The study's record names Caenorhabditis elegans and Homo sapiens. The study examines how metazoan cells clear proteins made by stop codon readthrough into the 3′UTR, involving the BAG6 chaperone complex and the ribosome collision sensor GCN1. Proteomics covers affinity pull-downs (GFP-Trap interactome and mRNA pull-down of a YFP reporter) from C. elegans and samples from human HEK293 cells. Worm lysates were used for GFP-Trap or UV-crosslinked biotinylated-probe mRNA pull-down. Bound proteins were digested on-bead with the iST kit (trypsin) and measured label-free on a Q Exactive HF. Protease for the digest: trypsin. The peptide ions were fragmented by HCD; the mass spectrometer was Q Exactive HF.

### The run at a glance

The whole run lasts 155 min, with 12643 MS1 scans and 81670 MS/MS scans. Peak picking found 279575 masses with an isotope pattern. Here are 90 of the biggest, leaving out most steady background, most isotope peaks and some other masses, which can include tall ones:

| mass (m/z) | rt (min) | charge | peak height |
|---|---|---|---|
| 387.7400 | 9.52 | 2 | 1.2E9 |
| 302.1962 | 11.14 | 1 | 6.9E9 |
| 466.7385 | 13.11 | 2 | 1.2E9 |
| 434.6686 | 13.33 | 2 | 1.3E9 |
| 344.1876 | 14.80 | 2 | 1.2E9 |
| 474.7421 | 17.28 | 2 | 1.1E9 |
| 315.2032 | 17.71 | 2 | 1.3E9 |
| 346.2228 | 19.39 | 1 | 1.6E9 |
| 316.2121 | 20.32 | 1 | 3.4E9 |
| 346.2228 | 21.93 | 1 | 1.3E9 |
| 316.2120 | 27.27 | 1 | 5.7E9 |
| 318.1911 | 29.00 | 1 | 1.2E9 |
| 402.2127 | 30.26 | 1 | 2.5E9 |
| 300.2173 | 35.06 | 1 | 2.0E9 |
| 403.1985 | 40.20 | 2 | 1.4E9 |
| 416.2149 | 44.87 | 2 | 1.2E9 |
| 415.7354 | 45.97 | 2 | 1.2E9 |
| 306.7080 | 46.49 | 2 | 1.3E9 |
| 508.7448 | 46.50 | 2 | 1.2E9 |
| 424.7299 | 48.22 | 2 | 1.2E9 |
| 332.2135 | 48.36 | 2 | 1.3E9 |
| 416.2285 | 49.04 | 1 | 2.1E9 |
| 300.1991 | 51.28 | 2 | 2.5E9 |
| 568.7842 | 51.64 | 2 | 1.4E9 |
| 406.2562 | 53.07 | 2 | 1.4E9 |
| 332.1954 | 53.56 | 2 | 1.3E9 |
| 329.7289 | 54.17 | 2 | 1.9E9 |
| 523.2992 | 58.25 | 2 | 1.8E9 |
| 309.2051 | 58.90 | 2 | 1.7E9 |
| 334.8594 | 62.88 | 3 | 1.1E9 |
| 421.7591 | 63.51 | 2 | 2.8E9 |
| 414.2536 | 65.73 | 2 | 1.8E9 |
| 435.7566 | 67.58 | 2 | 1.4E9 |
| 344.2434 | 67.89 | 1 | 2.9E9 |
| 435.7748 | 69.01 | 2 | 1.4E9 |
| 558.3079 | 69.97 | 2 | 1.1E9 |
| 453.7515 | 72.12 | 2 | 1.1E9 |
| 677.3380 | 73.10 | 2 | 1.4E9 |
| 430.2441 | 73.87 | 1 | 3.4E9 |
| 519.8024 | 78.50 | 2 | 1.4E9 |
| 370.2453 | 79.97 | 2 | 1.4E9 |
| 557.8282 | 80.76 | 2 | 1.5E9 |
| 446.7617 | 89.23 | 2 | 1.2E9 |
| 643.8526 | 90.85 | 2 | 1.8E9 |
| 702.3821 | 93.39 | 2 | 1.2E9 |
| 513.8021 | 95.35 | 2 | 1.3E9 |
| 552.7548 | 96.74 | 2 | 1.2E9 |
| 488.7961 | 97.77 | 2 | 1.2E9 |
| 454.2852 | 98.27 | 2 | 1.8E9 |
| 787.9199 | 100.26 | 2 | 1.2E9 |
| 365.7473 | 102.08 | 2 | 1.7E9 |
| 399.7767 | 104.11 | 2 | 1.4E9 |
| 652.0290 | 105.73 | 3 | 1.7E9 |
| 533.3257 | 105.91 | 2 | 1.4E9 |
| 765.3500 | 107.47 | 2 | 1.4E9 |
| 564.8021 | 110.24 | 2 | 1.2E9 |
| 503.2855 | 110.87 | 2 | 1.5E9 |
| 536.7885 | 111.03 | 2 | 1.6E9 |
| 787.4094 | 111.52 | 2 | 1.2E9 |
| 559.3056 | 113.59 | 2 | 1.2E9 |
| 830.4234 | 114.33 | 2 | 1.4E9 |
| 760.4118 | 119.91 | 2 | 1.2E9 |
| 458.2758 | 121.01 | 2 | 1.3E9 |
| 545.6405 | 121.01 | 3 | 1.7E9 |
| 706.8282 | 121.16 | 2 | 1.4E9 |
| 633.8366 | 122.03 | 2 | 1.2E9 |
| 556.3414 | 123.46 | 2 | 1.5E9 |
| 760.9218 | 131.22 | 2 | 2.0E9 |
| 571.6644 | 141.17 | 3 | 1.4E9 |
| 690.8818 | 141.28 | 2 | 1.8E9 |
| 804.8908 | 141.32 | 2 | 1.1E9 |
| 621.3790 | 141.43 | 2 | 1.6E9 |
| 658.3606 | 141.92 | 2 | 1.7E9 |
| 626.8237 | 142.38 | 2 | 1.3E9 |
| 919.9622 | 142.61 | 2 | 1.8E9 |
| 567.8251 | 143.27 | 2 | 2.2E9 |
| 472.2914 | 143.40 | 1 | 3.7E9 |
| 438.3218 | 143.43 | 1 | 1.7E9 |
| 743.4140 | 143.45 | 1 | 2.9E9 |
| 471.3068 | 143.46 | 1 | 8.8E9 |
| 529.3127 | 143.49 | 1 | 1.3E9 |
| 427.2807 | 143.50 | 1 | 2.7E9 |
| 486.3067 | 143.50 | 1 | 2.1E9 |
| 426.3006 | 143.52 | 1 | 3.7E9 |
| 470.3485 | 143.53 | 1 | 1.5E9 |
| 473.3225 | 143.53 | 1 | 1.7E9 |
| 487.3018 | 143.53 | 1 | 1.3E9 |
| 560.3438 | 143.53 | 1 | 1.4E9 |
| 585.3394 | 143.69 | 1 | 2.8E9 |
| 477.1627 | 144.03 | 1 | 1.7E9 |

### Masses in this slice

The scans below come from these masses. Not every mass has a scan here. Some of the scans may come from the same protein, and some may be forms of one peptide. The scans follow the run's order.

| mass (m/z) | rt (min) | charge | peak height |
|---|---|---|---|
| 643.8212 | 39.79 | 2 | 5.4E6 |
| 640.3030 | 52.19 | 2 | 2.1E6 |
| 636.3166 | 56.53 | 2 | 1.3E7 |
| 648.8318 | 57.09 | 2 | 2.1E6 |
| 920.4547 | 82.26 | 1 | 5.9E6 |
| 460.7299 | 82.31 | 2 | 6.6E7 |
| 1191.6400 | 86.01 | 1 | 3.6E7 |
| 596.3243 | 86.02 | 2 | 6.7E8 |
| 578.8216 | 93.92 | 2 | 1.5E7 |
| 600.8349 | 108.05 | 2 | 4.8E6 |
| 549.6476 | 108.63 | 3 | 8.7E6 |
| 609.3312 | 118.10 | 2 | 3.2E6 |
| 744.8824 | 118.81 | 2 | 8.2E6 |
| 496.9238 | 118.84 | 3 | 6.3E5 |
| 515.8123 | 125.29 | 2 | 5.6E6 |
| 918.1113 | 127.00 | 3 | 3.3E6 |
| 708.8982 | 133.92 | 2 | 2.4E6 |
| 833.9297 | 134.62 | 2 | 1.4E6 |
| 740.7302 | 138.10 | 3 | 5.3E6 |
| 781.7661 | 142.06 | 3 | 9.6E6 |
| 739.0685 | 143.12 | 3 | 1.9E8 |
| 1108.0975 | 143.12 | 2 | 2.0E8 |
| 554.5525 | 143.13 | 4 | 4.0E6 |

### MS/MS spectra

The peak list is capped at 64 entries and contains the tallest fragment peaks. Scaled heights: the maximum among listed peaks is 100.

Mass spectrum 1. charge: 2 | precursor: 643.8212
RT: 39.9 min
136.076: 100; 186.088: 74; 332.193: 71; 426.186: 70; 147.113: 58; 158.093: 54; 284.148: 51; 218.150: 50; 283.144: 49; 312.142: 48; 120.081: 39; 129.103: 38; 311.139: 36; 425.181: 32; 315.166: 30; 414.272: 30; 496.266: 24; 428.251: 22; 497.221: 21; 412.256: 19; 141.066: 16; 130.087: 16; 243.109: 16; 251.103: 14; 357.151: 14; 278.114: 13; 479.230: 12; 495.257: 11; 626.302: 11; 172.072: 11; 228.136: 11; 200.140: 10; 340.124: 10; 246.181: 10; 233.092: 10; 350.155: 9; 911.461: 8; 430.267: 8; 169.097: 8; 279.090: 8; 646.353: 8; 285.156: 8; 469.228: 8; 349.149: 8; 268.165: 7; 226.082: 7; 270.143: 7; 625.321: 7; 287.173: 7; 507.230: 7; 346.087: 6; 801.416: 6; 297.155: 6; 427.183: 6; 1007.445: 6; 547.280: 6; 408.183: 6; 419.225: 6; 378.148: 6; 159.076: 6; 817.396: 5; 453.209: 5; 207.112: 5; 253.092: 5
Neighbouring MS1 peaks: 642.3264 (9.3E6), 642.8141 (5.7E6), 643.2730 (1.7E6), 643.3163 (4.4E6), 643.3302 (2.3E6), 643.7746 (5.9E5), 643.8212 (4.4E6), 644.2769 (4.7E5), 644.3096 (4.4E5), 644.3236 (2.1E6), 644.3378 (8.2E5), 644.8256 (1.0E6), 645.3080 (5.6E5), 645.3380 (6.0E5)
Proposed sequence: NAGNLANSDP(+15.99)AVK, 65%
Fragment annotation: 147.113 y1 | 246.181 y2 | 430.267 y4 | 186.088 b2 | 243.109 b3 | 357.151 b4 | 129.103 y1-H2O | 130.087 y1-NH3 | 412.256 y4-H2O | 226.082 b3-NH3 | 340.124 b4-NH3 | 453.209 b5-NH3 | 158.093 a2 | 285.156 GNL internal

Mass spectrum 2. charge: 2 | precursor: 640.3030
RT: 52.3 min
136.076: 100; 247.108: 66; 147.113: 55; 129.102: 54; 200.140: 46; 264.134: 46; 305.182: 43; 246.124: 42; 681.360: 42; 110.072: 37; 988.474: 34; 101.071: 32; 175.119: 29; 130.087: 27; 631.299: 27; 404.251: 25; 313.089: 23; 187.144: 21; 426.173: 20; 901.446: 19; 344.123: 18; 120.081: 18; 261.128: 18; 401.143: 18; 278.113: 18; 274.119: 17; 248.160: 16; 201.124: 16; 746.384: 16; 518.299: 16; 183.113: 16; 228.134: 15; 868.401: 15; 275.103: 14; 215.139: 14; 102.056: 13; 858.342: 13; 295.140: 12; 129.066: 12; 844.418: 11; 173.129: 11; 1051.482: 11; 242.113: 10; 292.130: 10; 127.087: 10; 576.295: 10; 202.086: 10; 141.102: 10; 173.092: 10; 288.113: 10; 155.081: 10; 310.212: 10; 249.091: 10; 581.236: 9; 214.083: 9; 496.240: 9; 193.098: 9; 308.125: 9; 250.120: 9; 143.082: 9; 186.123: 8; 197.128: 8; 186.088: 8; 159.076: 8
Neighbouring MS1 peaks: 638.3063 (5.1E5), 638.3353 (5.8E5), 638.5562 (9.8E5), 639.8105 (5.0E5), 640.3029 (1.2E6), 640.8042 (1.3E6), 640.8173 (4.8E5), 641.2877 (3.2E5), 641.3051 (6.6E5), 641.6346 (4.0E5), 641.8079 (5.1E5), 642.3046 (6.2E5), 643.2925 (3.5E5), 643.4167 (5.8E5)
Proposed sequence: QYSGYYNVGTK, 99%
Fragment annotation: 147.113 y1 | 248.160 y2 | 305.182 y3 | 404.251 y4 | 518.299 y5 | 681.360 y6 | 844.418 y7 | 901.446 y8 | 988.474 y9 | 292.130 b2 | 129.102 y1-H2O | 130.087 y1-NH3 | 274.119 b2-H2O | 275.103 b2-NH3 | 581.236 b5-H2O | 858.342 b7-H2O | 101.071 a1 | 264.134 a2 | 631.299 precursor-H2O++ | 159.076 GT internal | 250.120 YN-CO internal | 278.113 YN internal | 308.125 YSG internal | 136.076 imm(Y)

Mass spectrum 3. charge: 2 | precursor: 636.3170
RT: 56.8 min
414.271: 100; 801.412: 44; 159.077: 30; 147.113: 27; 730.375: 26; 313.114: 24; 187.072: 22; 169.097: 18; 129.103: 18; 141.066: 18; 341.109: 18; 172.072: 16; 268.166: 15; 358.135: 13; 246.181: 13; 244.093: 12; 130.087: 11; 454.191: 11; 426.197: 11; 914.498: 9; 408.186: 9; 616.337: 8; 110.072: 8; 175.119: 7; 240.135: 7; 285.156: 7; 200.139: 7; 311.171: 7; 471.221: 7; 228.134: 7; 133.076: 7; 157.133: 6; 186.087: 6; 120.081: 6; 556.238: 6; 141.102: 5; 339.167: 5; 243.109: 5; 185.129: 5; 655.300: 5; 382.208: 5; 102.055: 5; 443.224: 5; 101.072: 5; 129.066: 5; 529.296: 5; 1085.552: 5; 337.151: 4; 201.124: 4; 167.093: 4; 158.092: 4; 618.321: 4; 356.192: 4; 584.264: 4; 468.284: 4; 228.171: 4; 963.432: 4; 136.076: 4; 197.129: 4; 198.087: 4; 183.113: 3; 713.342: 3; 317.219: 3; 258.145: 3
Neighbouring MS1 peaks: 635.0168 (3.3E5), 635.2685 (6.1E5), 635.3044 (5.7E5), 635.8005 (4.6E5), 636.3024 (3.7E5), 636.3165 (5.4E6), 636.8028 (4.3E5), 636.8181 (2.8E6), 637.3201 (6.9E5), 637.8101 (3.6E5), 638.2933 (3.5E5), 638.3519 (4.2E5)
Proposed sequence: N(+0.98)AGNLANSDPAVK, 98%
Fragment annotation: 147.113 y1 | 246.181 y2 | 317.219 y3 | 414.271 y4 | 529.296 y5 | 616.337 y6 | 730.375 y7 | 801.412 y8 | 914.498 y9 | 1085.552 y11 | 187.072 b2 | 244.093 b3 | 358.135 b4 | 471.221 b5 | 129.103 y1-H2O | 130.087 y1-NH3 | 228.171 y2-H2O | 713.342 y7-NH3 | 341.109 b4-NH3 | 454.191 b5-NH3 | 159.077 a2 | 443.224 a5 | 101.072 AG-CO internal | 129.066 AG internal | 141.102 PA-CO internal | 157.133 LA-CO internal | 158.092 AN-CO internal | 169.097 PA internal | 172.072 GN internal | 185.129 LA internal | 186.087 AN internal | 200.139 NL-CO internal | 228.134 NL internal | 243.109 AGN internal | 268.166 PAV internal | 285.156 GNL internal | 356.192 AGNL internal

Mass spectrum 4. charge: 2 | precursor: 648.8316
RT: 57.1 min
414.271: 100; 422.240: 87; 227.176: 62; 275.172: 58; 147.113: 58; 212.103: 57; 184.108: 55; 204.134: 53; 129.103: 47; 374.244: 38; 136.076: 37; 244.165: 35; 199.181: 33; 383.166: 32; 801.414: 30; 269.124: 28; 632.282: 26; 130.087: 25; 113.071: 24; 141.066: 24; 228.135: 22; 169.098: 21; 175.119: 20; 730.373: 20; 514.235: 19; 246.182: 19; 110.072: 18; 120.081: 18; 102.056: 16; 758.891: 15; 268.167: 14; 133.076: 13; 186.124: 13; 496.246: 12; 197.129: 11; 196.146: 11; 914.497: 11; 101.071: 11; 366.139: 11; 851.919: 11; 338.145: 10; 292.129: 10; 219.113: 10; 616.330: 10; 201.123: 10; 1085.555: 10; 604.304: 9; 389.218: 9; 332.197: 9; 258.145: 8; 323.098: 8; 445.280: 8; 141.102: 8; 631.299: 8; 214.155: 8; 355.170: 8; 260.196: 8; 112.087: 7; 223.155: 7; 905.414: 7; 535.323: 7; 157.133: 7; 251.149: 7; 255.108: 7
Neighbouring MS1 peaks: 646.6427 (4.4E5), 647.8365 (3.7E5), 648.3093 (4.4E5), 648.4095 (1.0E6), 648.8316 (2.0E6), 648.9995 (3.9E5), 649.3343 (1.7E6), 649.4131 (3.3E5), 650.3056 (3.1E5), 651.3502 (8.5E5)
Against scan 3, the neutral mass is about 25.03 Da heavier. Shared peaks include scan 3's y1, y2, y4, y6, y7, y8, y9 and y11. Moved by the same mass: that scan's b2 to 212.103, b3 to 269.124, b4 to 383.166, b5 to 496.246.
Proposed sequence: (+26.02)-NAGNLANSDPAVK, 85%
Fragment annotation: 147.113 y1 | 246.182 y2 | 414.271 y4 | 616.330 y6 | 730.373 y7 | 801.414 y8 | 914.497 y9 | 1085.555 y11 | 141.066 b1 | 212.103 b2 | 269.124 b3 | 383.166 b4 | 496.246 b5 | 129.103 y1-H2O | 130.087 y1-NH3 | 366.139 b4-NH3 | 113.071 a1 | 184.108 a2 | 355.170 a4 | 268.167 PAV internal

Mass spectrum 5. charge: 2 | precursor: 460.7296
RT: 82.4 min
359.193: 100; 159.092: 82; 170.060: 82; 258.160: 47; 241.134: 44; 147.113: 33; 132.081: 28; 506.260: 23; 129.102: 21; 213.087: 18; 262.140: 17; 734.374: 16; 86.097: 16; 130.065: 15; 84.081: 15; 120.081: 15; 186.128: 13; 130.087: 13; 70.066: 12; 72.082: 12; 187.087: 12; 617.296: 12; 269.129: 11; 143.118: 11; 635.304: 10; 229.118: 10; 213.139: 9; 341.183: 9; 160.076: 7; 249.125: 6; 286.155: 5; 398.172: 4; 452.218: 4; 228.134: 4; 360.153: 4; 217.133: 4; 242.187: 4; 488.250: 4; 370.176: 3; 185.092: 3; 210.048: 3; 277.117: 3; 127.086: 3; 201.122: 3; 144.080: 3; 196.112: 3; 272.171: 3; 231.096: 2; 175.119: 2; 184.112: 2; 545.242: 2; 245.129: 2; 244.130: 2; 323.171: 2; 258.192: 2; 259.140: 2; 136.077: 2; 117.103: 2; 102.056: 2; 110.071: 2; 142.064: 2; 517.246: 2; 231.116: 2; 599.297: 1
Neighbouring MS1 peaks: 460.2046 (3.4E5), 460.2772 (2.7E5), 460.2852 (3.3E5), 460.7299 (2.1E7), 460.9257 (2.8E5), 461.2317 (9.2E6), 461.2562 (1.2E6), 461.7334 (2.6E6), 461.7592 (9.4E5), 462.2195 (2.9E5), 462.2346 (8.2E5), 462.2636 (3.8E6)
Proposed sequence: WVEFPDK, 99%
Fragment annotation: 147.113 y1 | 262.140 y2 | 359.193 y3 | 506.260 y4 | 635.304 y5 | 734.374 y6 | 286.155 b2 | 129.102 y1-H2O | 130.087 y1-NH3 | 244.130 y2-H2O | 341.183 y3-H2O | 488.250 y4-H2O | 617.296 y5-H2O | 258.160 a2 | 452.218 precursor-NH3++ | 185.092 PD-CO internal | 201.122 VE-CO internal | 213.087 PD internal | 217.133 FP-CO internal | 229.118 VE internal | 245.129 FP internal | 249.125 EF-CO internal | 277.117 EF internal | 360.153 FPD internal | 70.066 imm(P) | 72.082 imm(V) | 84.081 imm(K-NH3) | 102.056 imm(E) | 120.081 imm(F) | 159.092 imm(W)

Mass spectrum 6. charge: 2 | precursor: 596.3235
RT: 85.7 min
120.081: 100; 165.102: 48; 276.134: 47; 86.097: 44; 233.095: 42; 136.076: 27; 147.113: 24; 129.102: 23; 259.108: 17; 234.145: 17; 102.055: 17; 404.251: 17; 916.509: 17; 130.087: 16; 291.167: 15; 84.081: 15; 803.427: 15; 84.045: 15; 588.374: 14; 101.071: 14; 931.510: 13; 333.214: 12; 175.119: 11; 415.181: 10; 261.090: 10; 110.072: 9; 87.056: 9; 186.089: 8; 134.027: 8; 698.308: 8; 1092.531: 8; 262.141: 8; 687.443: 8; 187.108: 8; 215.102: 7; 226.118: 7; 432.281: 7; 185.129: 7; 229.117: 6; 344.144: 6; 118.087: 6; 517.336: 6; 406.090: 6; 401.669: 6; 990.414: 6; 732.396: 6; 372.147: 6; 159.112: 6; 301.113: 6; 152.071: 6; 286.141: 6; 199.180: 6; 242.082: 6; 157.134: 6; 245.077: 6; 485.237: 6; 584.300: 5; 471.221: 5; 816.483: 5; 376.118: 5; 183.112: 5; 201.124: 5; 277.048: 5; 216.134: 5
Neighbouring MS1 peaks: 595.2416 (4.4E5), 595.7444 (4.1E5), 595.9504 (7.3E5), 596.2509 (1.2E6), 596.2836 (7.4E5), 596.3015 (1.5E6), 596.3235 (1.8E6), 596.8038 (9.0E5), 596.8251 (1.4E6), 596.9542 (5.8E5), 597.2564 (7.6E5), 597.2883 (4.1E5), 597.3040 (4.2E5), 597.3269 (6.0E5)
Proposed sequence: FQLANADVVSK, 99%
Fragment annotation: 147.113 y1 | 234.145 y2 | 333.214 y3 | 432.281 y4 | 732.396 y7 | 803.427 y8 | 916.509 y9 | 276.134 b2 | 129.102 y1-H2O | 130.087 y1-NH3 | 216.134 y2-H2O | 259.108 b2-NH3 | 286.141 ADV internal | 301.113 NAD internal | 84.045 imm(Q-NH3) | 84.081 imm(K-NH3) | 86.097 imm(L/I) | 87.056 imm(N) | 101.071 imm(Q) | 120.081 imm(F)

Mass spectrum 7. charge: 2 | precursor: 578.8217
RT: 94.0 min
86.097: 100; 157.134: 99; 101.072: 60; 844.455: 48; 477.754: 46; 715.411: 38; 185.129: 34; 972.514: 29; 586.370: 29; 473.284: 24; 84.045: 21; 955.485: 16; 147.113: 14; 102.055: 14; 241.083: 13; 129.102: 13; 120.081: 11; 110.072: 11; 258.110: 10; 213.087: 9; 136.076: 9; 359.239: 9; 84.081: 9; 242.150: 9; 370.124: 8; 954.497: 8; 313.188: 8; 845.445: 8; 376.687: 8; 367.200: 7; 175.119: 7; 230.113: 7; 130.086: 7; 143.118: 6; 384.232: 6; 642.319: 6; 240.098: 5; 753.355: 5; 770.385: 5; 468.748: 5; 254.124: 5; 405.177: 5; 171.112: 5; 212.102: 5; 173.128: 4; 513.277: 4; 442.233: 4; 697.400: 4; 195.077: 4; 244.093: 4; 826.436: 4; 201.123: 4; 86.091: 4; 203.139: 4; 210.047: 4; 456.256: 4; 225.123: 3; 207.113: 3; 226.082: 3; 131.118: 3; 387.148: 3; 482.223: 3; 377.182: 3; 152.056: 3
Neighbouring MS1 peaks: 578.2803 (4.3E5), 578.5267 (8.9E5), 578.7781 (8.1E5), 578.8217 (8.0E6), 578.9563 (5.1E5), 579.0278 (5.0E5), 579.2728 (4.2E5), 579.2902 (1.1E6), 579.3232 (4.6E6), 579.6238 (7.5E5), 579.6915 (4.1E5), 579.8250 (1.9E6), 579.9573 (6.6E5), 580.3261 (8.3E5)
Proposed sequence: ALQEELNRLA, 99%
Fragment annotation: 203.139 y2 | 359.239 y3 | 473.284 y4 | 586.370 y5 | 715.411 y6 | 844.455 y7 | 972.514 y8 | 185.129 b2 | 313.188 b3 | 442.233 b4 | 954.497 b8 | 477.754 b8++ | 456.256 y4-NH3 | 697.400 y6-H2O | 826.436 y7-H2O | 955.485 y8-NH3 | 468.748 b8-H2O++ | 157.134 a2 | 230.113 QE-CO internal | 240.098 QE-H2O internal | 242.150 LQ internal | 258.110 QE internal | 513.277 ELNR internal | 84.045 imm(E-H2O) | 86.097 imm(L/I) | 101.072 imm(Q) | 102.055 imm(E)

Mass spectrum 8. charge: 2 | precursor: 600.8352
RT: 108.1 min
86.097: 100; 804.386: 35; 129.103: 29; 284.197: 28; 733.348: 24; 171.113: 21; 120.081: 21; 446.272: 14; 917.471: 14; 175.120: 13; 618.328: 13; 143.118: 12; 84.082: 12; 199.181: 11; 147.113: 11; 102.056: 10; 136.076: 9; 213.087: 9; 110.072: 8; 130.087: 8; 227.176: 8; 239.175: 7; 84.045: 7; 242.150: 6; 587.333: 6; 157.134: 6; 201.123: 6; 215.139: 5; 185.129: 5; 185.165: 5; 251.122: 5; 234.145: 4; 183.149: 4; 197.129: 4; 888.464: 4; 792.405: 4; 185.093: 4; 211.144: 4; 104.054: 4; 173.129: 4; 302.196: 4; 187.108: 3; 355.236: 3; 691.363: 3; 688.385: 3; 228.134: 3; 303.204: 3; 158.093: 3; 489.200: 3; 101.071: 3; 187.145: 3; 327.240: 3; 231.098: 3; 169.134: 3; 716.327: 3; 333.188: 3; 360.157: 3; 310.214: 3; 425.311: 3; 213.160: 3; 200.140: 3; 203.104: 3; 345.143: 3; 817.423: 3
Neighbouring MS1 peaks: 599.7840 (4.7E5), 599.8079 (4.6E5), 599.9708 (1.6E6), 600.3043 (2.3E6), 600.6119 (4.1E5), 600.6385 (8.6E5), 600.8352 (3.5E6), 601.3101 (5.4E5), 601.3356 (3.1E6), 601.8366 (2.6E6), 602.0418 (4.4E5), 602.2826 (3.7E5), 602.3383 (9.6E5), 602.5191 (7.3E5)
Proposed sequence: GLLLAN(+0.98)GDLSAR, 99%
Fragment annotation: 175.120 y1 | 333.188 y3 | 446.272 y4 | 733.348 y7 | 804.386 y8 | 917.471 y9 | 171.113 b2 | 284.197 b3 | 158.093 y1-NH3 | 716.327 y7-NH3 | 143.118 a2 | 157.134 LA-CO internal | 173.129 LS-CO internal | 185.129 LA internal | 199.181 LL-CO internal | 201.123 LS internal | 227.176 LL internal | 86.097 imm(L/I)

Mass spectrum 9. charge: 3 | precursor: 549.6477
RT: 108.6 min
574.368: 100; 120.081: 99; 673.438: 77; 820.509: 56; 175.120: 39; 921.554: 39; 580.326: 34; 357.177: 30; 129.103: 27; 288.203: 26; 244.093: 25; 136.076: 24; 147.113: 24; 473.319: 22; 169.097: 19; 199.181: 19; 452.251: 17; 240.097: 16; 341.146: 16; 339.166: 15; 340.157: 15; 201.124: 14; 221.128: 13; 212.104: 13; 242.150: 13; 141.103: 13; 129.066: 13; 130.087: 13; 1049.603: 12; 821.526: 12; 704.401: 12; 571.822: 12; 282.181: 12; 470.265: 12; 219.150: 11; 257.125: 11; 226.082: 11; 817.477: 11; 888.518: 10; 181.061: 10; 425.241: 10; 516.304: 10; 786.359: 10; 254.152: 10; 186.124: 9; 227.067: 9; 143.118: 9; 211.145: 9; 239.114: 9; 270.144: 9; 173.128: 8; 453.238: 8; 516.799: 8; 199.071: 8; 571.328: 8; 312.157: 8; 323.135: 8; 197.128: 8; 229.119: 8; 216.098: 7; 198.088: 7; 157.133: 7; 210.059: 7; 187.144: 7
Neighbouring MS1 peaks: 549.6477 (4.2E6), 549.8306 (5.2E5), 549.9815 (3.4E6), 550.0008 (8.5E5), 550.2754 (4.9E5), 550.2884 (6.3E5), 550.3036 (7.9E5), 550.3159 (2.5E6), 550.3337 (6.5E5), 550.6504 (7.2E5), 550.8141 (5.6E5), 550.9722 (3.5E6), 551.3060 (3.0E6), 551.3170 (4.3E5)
Proposed sequence: QDLIQQTFVTK(+57.02)IR, 90%
Fragment annotation: 175.120 y1 | 288.203 y2 | 473.319 y3 | 574.368 y4 | 673.438 y5 | 820.509 y6 | 921.554 y7 | 1049.603 y8 | 244.093 b2 | 357.177 b3 | 470.265 b4 | 516.304 y8-H2O++ | 516.799 y8-NH3++ | 580.326 y9-H2O++ | 226.082 b2-H2O | 227.067 b2-NH3 | 339.166 b3-H2O | 340.157 b3-NH3 | 452.251 b4-H2O | 453.238 b4-NH3 | 216.098 a2 | 173.128 VT-CO internal | 201.124 VT internal | 229.119 DL internal | 242.150 IQ internal | 257.125 QQ internal | 120.081 imm(F)

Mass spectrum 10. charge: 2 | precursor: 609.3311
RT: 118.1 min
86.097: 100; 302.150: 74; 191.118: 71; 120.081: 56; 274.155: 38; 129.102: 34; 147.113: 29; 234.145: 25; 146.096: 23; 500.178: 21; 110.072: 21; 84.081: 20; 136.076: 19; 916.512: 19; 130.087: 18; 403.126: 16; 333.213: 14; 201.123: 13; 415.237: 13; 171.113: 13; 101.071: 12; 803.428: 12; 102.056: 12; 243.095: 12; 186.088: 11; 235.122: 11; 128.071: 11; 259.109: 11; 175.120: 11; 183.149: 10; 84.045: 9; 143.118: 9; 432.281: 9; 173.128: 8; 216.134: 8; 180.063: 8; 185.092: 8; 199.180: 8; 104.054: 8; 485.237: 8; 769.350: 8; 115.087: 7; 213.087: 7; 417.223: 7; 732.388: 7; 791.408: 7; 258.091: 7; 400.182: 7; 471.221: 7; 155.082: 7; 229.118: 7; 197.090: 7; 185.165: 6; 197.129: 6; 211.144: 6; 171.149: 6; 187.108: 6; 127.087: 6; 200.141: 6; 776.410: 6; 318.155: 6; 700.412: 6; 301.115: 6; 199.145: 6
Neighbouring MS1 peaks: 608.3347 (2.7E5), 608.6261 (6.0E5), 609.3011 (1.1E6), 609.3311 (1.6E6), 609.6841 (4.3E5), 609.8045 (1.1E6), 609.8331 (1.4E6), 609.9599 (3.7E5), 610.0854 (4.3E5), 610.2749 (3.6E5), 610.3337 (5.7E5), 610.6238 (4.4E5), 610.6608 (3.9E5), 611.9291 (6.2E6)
Relative to scan 6, this peptide measures about 26.02 Da heavier. Recurring here: scan 6's y1, y2, y3, y4, y7, y8 and y9. Moved by the same mass: that scan's b2 to 302.150.
Proposed sequence: (+26.02)-FQLANADVVSK, 85%
Fragment annotation: 147.113 y1 | 234.145 y2 | 333.213 y3 | 432.281 y4 | 274.155 y5++ | 732.388 y7 | 803.428 y8 | 916.512 y9 | 302.150 b2 | 415.237 b3 | 129.102 y1-H2O | 130.087 y1-NH3 | 216.134 y2-H2O | 769.350 b7-NH3 | 146.096 a1 | 171.149 VV-CO internal | 186.088 AN internal | 187.108 VS internal | 199.145 VV internal | 301.115 NAD internal | 400.182 NADV internal | 84.045 imm(Q-NH3) | 84.081 imm(K-NH3) | 86.097 imm(L/I) | 101.071 imm(Q) | 120.081 imm(F)

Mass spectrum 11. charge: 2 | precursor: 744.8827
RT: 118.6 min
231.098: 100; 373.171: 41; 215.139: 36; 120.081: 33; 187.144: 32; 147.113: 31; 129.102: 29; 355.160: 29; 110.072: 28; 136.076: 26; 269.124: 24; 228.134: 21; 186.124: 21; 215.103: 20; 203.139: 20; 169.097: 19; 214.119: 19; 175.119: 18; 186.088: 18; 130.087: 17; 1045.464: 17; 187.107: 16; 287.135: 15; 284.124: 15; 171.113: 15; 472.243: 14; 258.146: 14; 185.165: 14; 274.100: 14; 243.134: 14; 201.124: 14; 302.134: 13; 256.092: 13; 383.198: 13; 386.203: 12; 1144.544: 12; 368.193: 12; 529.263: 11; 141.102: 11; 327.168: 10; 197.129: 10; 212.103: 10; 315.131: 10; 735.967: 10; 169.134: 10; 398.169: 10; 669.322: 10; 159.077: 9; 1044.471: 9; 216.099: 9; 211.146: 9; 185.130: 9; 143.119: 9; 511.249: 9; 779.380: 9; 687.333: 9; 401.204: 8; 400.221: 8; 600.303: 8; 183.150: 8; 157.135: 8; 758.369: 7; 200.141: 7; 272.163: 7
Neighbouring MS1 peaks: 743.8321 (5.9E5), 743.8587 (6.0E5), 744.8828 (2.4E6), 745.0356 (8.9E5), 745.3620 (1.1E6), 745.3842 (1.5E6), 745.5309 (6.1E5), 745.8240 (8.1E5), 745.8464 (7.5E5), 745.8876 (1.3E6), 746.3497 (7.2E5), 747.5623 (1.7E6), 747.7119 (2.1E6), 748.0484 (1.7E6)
Proposed sequence: VDSAVQSALEGQTLA, 99%
Fragment annotation: 203.139 y2 | 215.103 b2 | 302.134 b3 | 373.171 b4 | 472.243 b5 | 600.303 b6 | 687.333 b7 | 758.369 b8 | 185.130 y2-H2O | 284.124 b3-H2O | 355.160 b4-H2O | 669.322 b7-H2O | 187.107 a2

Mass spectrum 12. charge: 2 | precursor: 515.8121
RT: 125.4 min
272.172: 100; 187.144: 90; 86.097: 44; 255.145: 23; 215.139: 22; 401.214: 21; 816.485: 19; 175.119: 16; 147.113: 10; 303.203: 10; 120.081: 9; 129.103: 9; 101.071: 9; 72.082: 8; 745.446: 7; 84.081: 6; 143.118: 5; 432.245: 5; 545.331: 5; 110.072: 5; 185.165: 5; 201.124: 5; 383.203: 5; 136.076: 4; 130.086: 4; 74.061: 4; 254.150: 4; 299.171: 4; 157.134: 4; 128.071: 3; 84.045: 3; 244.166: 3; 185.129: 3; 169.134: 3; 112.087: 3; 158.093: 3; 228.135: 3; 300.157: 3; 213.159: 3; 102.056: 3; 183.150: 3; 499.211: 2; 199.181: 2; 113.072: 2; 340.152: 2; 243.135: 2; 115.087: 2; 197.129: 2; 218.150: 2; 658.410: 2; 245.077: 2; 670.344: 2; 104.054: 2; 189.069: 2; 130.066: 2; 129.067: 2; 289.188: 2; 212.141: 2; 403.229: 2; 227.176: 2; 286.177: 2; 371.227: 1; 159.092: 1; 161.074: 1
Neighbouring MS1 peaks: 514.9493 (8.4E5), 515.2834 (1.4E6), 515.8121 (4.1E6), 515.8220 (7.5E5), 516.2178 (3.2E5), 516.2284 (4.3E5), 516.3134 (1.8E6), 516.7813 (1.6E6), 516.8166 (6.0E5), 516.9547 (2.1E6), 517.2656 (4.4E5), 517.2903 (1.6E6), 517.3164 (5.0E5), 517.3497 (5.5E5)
Proposed sequence: TLASLLEGVK, 99%
Fragment annotation: 147.113 y1 | 303.203 y3 | 432.245 y4 | 545.331 y5 | 658.410 y6 | 745.446 y7 | 816.485 y8 | 215.139 b2 | 286.177 b3 | 129.103 y1-H2O | 130.086 y1-NH3 | 197.129 b2-H2O | 74.061 a1 | 187.144 a2 | 157.134 LA-CO internal | 185.129 LA internal | 199.181 LL-CO internal | 201.124 SL internal | 227.176 LL internal | 243.135 LE internal | 300.157 LEG internal | 72.082 imm(V) | 84.045 imm(E-H2O) | 84.081 imm(K-NH3) | 86.097 imm(L/I) | 102.056 imm(E)

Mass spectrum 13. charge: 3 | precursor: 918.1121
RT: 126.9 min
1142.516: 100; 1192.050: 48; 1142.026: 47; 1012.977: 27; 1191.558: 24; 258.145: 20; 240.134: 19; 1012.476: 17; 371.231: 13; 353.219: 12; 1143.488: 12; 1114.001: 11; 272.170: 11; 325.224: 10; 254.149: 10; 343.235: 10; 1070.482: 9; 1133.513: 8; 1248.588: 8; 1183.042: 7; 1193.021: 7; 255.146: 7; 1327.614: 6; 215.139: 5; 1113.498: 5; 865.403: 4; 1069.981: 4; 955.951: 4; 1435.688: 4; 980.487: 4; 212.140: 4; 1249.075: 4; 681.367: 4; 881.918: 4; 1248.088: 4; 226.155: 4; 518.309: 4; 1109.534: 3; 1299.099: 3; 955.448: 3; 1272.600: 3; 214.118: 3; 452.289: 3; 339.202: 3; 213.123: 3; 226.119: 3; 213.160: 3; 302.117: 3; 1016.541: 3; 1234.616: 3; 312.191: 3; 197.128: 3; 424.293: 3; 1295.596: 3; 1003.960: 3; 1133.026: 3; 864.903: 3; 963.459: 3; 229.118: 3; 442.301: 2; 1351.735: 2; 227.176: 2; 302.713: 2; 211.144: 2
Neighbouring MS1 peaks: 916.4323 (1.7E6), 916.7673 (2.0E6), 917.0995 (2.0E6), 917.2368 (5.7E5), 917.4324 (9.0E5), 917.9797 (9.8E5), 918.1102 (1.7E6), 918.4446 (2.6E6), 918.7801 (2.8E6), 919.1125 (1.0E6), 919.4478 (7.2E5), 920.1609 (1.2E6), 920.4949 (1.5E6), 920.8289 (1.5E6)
Proposed sequence: VGTLVGSDNFGNRYYENNAYFVPR, 99%
Fragment annotation: 272.170 y2 | 518.309 y4 | 681.367 y5 | 980.487 y8 | 1109.534 y9 | 1272.600 y10 | 1435.688 y11 | 881.918 y14++ | 955.448 y15++ | 1012.476 y16++ | 1069.981 y17++ | 1113.498 y18++ | 1142.026 y19++ | 1248.088 y21++ | 258.145 b3 | 371.231 b4 | 1191.558 b21++ | 255.146 y2-NH3 | 963.459 y8-NH3 | 1003.960 y16-NH3++ | 1133.026 y19-H2O++ | 1133.513 y19-NH3++ | 240.134 b3-H2O | 353.219 b4-H2O | 452.289 b5-H2O | 1183.042 b21-NH3++ | 343.235 a4 | 197.128 VP internal | 213.160 LV internal | 215.139 TL internal | 955.951 y15++ M+1 | 1012.977 y16++ M+1 | 1070.482 y17++ M+1 | 1114.001 y18++ M+1 | 1192.050 b21++ M+1 | 1248.588 y21++ M+1

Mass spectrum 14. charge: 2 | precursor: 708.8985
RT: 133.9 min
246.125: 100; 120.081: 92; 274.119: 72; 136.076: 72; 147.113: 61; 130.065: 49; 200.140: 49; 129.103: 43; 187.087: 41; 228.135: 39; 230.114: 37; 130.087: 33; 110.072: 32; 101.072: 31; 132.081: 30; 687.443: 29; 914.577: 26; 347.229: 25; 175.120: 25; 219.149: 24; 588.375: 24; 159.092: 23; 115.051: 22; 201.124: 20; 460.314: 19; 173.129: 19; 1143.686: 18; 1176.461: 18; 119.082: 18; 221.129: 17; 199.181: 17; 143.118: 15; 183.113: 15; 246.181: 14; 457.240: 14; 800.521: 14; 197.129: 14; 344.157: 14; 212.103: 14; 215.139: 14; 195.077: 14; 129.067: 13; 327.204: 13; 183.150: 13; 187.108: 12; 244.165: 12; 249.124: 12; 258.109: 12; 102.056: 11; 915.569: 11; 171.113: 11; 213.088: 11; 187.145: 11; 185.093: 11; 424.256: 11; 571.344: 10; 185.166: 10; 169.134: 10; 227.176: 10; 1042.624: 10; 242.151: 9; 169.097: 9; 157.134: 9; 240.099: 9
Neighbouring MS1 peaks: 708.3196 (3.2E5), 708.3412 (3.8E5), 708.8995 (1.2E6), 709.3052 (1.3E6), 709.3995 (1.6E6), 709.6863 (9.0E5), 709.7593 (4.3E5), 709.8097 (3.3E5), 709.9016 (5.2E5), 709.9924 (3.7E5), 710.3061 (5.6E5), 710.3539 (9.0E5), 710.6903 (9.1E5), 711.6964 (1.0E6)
Proposed sequence: SWTQNLVQLTVK, 99%
Fragment annotation: 147.113 y1 | 246.181 y2 | 347.229 y3 | 460.314 y4 | 588.375 y5 | 687.443 y6 | 800.521 y7 | 914.577 y8 | 1042.624 y9 | 1143.686 y10 | 274.119 b2 | 129.103 y1-H2O | 130.087 y1-NH3 | 571.344 y5-NH3 | 246.125 a2 | 327.204 NLV internal | 344.157 TQN internal | 457.240 TQNL internal | 101.072 imm(Q) | 159.092 imm(W)

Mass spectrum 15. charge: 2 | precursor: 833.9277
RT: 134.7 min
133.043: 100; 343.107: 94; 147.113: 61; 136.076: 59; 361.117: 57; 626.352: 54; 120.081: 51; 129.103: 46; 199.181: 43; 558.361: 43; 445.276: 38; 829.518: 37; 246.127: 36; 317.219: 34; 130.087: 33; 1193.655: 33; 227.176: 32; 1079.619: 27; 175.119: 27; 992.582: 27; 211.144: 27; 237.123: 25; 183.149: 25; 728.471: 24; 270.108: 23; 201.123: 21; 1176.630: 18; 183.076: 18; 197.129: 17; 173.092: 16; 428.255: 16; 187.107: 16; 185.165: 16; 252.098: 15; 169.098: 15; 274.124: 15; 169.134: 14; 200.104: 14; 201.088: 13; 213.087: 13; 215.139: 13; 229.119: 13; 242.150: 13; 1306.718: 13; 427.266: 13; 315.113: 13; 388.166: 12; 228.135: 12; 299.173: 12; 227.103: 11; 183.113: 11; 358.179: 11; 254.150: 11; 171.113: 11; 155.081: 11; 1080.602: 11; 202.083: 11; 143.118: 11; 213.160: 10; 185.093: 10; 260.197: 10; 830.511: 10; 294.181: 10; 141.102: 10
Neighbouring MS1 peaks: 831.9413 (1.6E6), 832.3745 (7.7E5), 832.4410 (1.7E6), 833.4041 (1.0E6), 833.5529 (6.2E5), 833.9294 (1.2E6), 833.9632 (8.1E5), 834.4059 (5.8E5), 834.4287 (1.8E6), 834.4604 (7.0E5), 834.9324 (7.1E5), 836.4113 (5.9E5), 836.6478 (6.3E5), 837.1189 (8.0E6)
Proposed sequence: EAC(+57.02)LNSYTGIIQGLK, 99%
Fragment annotation: 147.113 y1 | 260.197 y2 | 317.219 y3 | 445.276 y4 | 558.361 y5 | 728.471 y7 | 829.518 y8 | 992.582 y9 | 1079.619 y10 | 1193.655 y11 | 201.088 b2 | 361.117 b3 | 129.103 y1-H2O | 130.087 y1-NH3 | 427.266 y4-H2O | 428.255 y4-NH3 | 1176.630 y11-NH3 | 183.076 b2-H2O | 343.107 b3-H2O | 173.092 a2 | 143.118 GI-CO internal | 171.113 GI internal | 199.181 II-CO internal | 202.083 NS internal | 227.176 II internal | 228.135 LN internal | 242.150 IQ internal | 246.127 C(+57.02)L-CO internal | 274.124 C(+57.02)L internal | 299.173 IQG internal | 388.166 C(+57.02)LN internal | 133.043 imm(C(cam)) | 136.076 imm(Y)

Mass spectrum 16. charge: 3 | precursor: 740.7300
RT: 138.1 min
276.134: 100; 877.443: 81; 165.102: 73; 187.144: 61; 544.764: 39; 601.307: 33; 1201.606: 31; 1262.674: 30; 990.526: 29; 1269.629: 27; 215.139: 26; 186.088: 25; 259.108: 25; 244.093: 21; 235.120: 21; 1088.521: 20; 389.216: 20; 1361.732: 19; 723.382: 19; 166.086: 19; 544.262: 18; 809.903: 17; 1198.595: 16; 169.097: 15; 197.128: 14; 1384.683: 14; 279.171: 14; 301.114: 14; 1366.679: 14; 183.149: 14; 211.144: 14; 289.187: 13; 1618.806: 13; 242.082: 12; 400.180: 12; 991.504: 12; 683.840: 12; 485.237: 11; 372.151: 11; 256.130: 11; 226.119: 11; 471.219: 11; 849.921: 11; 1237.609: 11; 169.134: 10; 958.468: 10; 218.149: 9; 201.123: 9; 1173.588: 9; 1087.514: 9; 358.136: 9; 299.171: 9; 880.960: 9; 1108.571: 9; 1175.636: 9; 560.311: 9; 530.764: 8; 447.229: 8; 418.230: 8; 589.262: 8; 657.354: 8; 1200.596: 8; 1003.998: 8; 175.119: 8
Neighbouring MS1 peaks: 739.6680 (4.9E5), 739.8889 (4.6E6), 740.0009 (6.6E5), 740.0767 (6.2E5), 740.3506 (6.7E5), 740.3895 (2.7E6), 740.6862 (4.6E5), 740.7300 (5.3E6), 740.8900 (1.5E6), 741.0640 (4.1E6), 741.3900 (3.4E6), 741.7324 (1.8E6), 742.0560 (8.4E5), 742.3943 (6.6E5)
Against scan 6, the neutral mass is about 1028.54 Da heavier. Shared peaks include that scan's b2. Moved by the same mass: that scan's y1 to 1175.636 (y10 here), y2 to 1262.674 (y11 here), y3 to 1361.732 (y12 here).
Proposed sequence: FQLANADVVSK(+57.02)LPTNFEAAK, 90%
Fragment annotation: 218.149 y2 | 289.187 y3 | 418.230 y4 | 877.443 y8 | 990.526 y9 | 1175.636 y10 | 1262.674 y11 | 1361.732 y12 | 880.960 y16++ | 276.134 b2 | 389.216 b3 | 201.123 y2-NH3 | 259.108 b2-NH3 | 299.171 LAN internal | 301.114 NAD internal | 372.151 ANAD internal | 400.180 NADV internal | 589.262 PTNFE internal

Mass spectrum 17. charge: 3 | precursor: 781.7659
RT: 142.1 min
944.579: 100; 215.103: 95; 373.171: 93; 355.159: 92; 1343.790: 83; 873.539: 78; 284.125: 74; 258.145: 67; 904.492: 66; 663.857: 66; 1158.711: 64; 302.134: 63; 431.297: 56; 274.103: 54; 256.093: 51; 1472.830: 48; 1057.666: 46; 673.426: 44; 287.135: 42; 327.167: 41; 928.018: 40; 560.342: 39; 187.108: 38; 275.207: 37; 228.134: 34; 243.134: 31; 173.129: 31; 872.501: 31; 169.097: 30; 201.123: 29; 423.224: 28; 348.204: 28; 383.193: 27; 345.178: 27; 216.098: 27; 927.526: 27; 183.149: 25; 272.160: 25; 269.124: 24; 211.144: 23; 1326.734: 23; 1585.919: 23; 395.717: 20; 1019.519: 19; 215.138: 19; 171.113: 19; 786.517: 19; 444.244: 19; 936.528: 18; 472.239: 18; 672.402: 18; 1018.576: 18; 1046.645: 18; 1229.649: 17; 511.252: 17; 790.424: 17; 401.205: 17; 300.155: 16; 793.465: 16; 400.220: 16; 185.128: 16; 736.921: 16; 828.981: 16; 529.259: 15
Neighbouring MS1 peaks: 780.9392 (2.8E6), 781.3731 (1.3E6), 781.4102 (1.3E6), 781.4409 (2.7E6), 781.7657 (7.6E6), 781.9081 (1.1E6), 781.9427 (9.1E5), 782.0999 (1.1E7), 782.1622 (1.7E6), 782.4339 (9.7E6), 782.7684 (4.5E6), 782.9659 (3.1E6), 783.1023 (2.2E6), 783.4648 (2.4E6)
Compared with scan 11, the neutral mass is about 854.53 Da heavier. The peaks in common include that scan's b2, b3, b4 and b5. Moved by the same mass: that scan's y2 to 1057.666 (y10 here).
Proposed sequence: VDSAVQSALEGQTLASLLEGVKK, 99%
Fragment annotation: 275.207 y2 | 431.297 y4 | 560.342 y5 | 673.426 y6 | 786.517 y7 | 873.539 y8 | 944.579 y9 | 1057.666 y10 | 1158.711 y11 | 1343.790 y13 | 672.402 y13++ | 1472.830 y14 | 736.921 y14++ | 1585.919 y15 | 793.465 y15++ | 828.981 y16++ | 872.501 y17++ | 936.528 y18++ | 215.103 b2 | 302.134 b3 | 373.171 b4 | 472.239 b5 | 272.160 y5-NH3++ | 927.526 y18-H2O++ | 928.018 y18-NH3++ | 284.125 b3-H2O | 355.159 b4-H2O | 187.108 a2 | 345.178 a4 | 444.244 a5 | 171.113 AV internal | 173.129 SL-CO internal | 185.128 AL internal | 201.123 SL internal | 215.138 TL internal | 216.098 QS internal | 228.134 VQ internal | 243.134 LE internal | 256.093 DSA-H2O internal | 258.145 SAV internal | 269.124 QSA-H2O internal | 274.103 DSA internal | 287.135 QSA internal | 300.155 LEG internal | 400.220 QSAL internal | 401.205 SALE internal

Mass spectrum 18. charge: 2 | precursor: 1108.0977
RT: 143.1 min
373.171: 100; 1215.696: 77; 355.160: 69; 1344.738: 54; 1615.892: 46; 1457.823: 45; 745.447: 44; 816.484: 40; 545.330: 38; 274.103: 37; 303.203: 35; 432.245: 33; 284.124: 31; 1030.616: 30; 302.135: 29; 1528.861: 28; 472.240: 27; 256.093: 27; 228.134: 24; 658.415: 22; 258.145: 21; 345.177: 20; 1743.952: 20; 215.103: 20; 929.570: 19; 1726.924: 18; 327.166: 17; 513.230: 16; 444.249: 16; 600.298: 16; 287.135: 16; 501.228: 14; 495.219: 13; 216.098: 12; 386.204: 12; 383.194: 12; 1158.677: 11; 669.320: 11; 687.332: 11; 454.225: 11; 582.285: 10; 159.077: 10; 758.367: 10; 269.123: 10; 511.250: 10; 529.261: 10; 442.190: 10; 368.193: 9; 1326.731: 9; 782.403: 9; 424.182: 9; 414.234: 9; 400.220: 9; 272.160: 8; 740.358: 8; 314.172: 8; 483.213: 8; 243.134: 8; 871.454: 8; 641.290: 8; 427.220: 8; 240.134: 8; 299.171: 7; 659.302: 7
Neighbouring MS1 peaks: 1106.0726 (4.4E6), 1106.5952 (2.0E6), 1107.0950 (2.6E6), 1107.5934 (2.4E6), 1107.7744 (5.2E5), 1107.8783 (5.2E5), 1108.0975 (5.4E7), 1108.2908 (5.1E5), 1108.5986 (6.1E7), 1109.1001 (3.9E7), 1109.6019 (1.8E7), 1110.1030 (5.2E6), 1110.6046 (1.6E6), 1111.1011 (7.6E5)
Against scan 17, this peptide measures about 128.10 Da lighter. Shared peaks include scan 17's b2, b3, b4 and b5. Moved by the same mass: scan 17's y4 to 303.203 (y3 here), y5 to 432.245 (y4 here), y6 to 545.330 (y5 here), y7 to 658.415 (y6 here), y8 to 745.447 (y7 here).
Proposed sequence: VDSAVQSALEGQTLASLLEGVK, 99%
Fragment annotation: 303.203 y3 | 432.245 y4 | 545.330 y5 | 658.415 y6 | 745.447 y7 | 816.484 y8 | 929.570 y9 | 1030.616 y10 | 1158.677 y11 | 1215.696 y12 | 1344.738 y13 | 1457.823 y14 | 1528.861 y15 | 1615.892 y16 | 1743.952 y17 | 215.103 b2 | 302.135 b3 | 373.171 b4 | 472.240 b5 | 600.298 b6 | 687.332 b7 | 758.367 b8 | 871.454 b9 | 414.234 y4-H2O | 1326.731 y13-H2O | 1726.924 y17-NH3 | 284.124 b3-H2O | 355.160 b4-H2O | 454.225 b5-H2O | 582.285 b6-H2O | 669.320 b7-H2O | 740.358 b8-H2O | 345.177 a4 | 444.249 a5 | 159.077 SA internal | 216.098 QS internal | 228.134 VQ internal | 240.134 SAV-H2O internal | 243.134 LE internal | 256.093 DSA-H2O internal | 258.145 SAV internal | 269.123 QSA-H2O internal | 272.160 SAL internal | 274.103 DSA internal | 287.135 QSA internal | 299.171 AVQ internal | 314.172 ALE internal | 386.204 SAVQ internal | 400.220 QSAL internal

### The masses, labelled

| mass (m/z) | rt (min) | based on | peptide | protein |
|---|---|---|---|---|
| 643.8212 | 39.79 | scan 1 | NAGNLANSDP(+15.99)AVK (uncertain) | atp-4, if the peptide is right |
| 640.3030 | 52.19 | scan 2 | QYSGYYNVGTK | ctsa-1.2 |
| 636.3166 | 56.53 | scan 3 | N(+0.98)AGNLANSDPAVK | atp-4 |
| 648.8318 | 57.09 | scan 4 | (+26.02)-NAGNLANSDPAVK | atp-4 |
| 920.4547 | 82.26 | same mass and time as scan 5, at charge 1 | WVEFPDK | ndua-12 |
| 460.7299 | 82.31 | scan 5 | WVEFPDK | ndua-12 |
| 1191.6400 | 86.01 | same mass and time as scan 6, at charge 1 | FQLANADVVSK | atp-4 |
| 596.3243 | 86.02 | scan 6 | FQLANADVVSK | atp-4 |
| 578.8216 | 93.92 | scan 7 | ALQEELNRLA | atp-4 |
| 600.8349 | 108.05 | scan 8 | GLLLAN(+0.98)GDLSAR | Carboxypeptidase (K8ESM2) |
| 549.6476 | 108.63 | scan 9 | QDLIQQTFVTK(+57.02)IR | atp-4 |
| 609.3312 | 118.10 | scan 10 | (+26.02)-FQLANADVVSK | atp-4 |
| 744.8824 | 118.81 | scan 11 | VDSAVQSALEGQTLA | atp-4 |
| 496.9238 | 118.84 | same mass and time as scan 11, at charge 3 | VDSAVQSALEGQTLA | atp-4 |
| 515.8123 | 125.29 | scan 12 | TLASLLEGVK | atp-4 |
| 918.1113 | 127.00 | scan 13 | VGTLVGSDNFGNRYYENNAYFVPR | ndua-12 |
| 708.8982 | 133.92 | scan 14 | SWTQNLVQLTVK | Carboxypeptidase (K8ESM2) |
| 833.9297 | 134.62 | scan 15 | EAC(+57.02)LNSYTGIIQGLK | imb-1 |
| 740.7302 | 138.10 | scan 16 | FQLANADVVSK(+57.02)LPTNFEAAK | atp-4 |
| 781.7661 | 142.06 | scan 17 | VDSAVQSALEGQTLASLLEGVKK | atp-4 |
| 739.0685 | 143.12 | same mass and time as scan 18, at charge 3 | VDSAVQSALEGQTLASLLEGVK | atp-4 |
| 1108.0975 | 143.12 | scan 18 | VDSAVQSALEGQTLASLLEGVK | atp-4 |
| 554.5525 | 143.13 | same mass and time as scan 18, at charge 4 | VDSAVQSALEGQTLASLLEGVK | atp-4 |

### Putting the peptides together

- Scans 3, 4, 6, 7, 9, 10, 11, 12, 16, 17 and 18: 9 peptides of ATP synthase-coupling factor 6, mitochondrial (atp-4, O16517). These scans cover residues 19-31, 36-48, 50-59 and 62-104 of its 129 residues. Scan 1 may belong here too.
- Scans 5 and 13: 2 peptides of Probable NADH dehydrogenase [ubiquinone] 1 alpha subcomplex subunit 12 (ndua-12, Q9N2W7). These scans cover residues 40-63 and 66-72 of its 146 residues.
- Scans 8 and 14: 2 peptides of Carboxypeptidase (CELE_Y16B4A.2, K8ESM2). These scans cover residues 209-220 and 1537-1548 of its 2161 residues.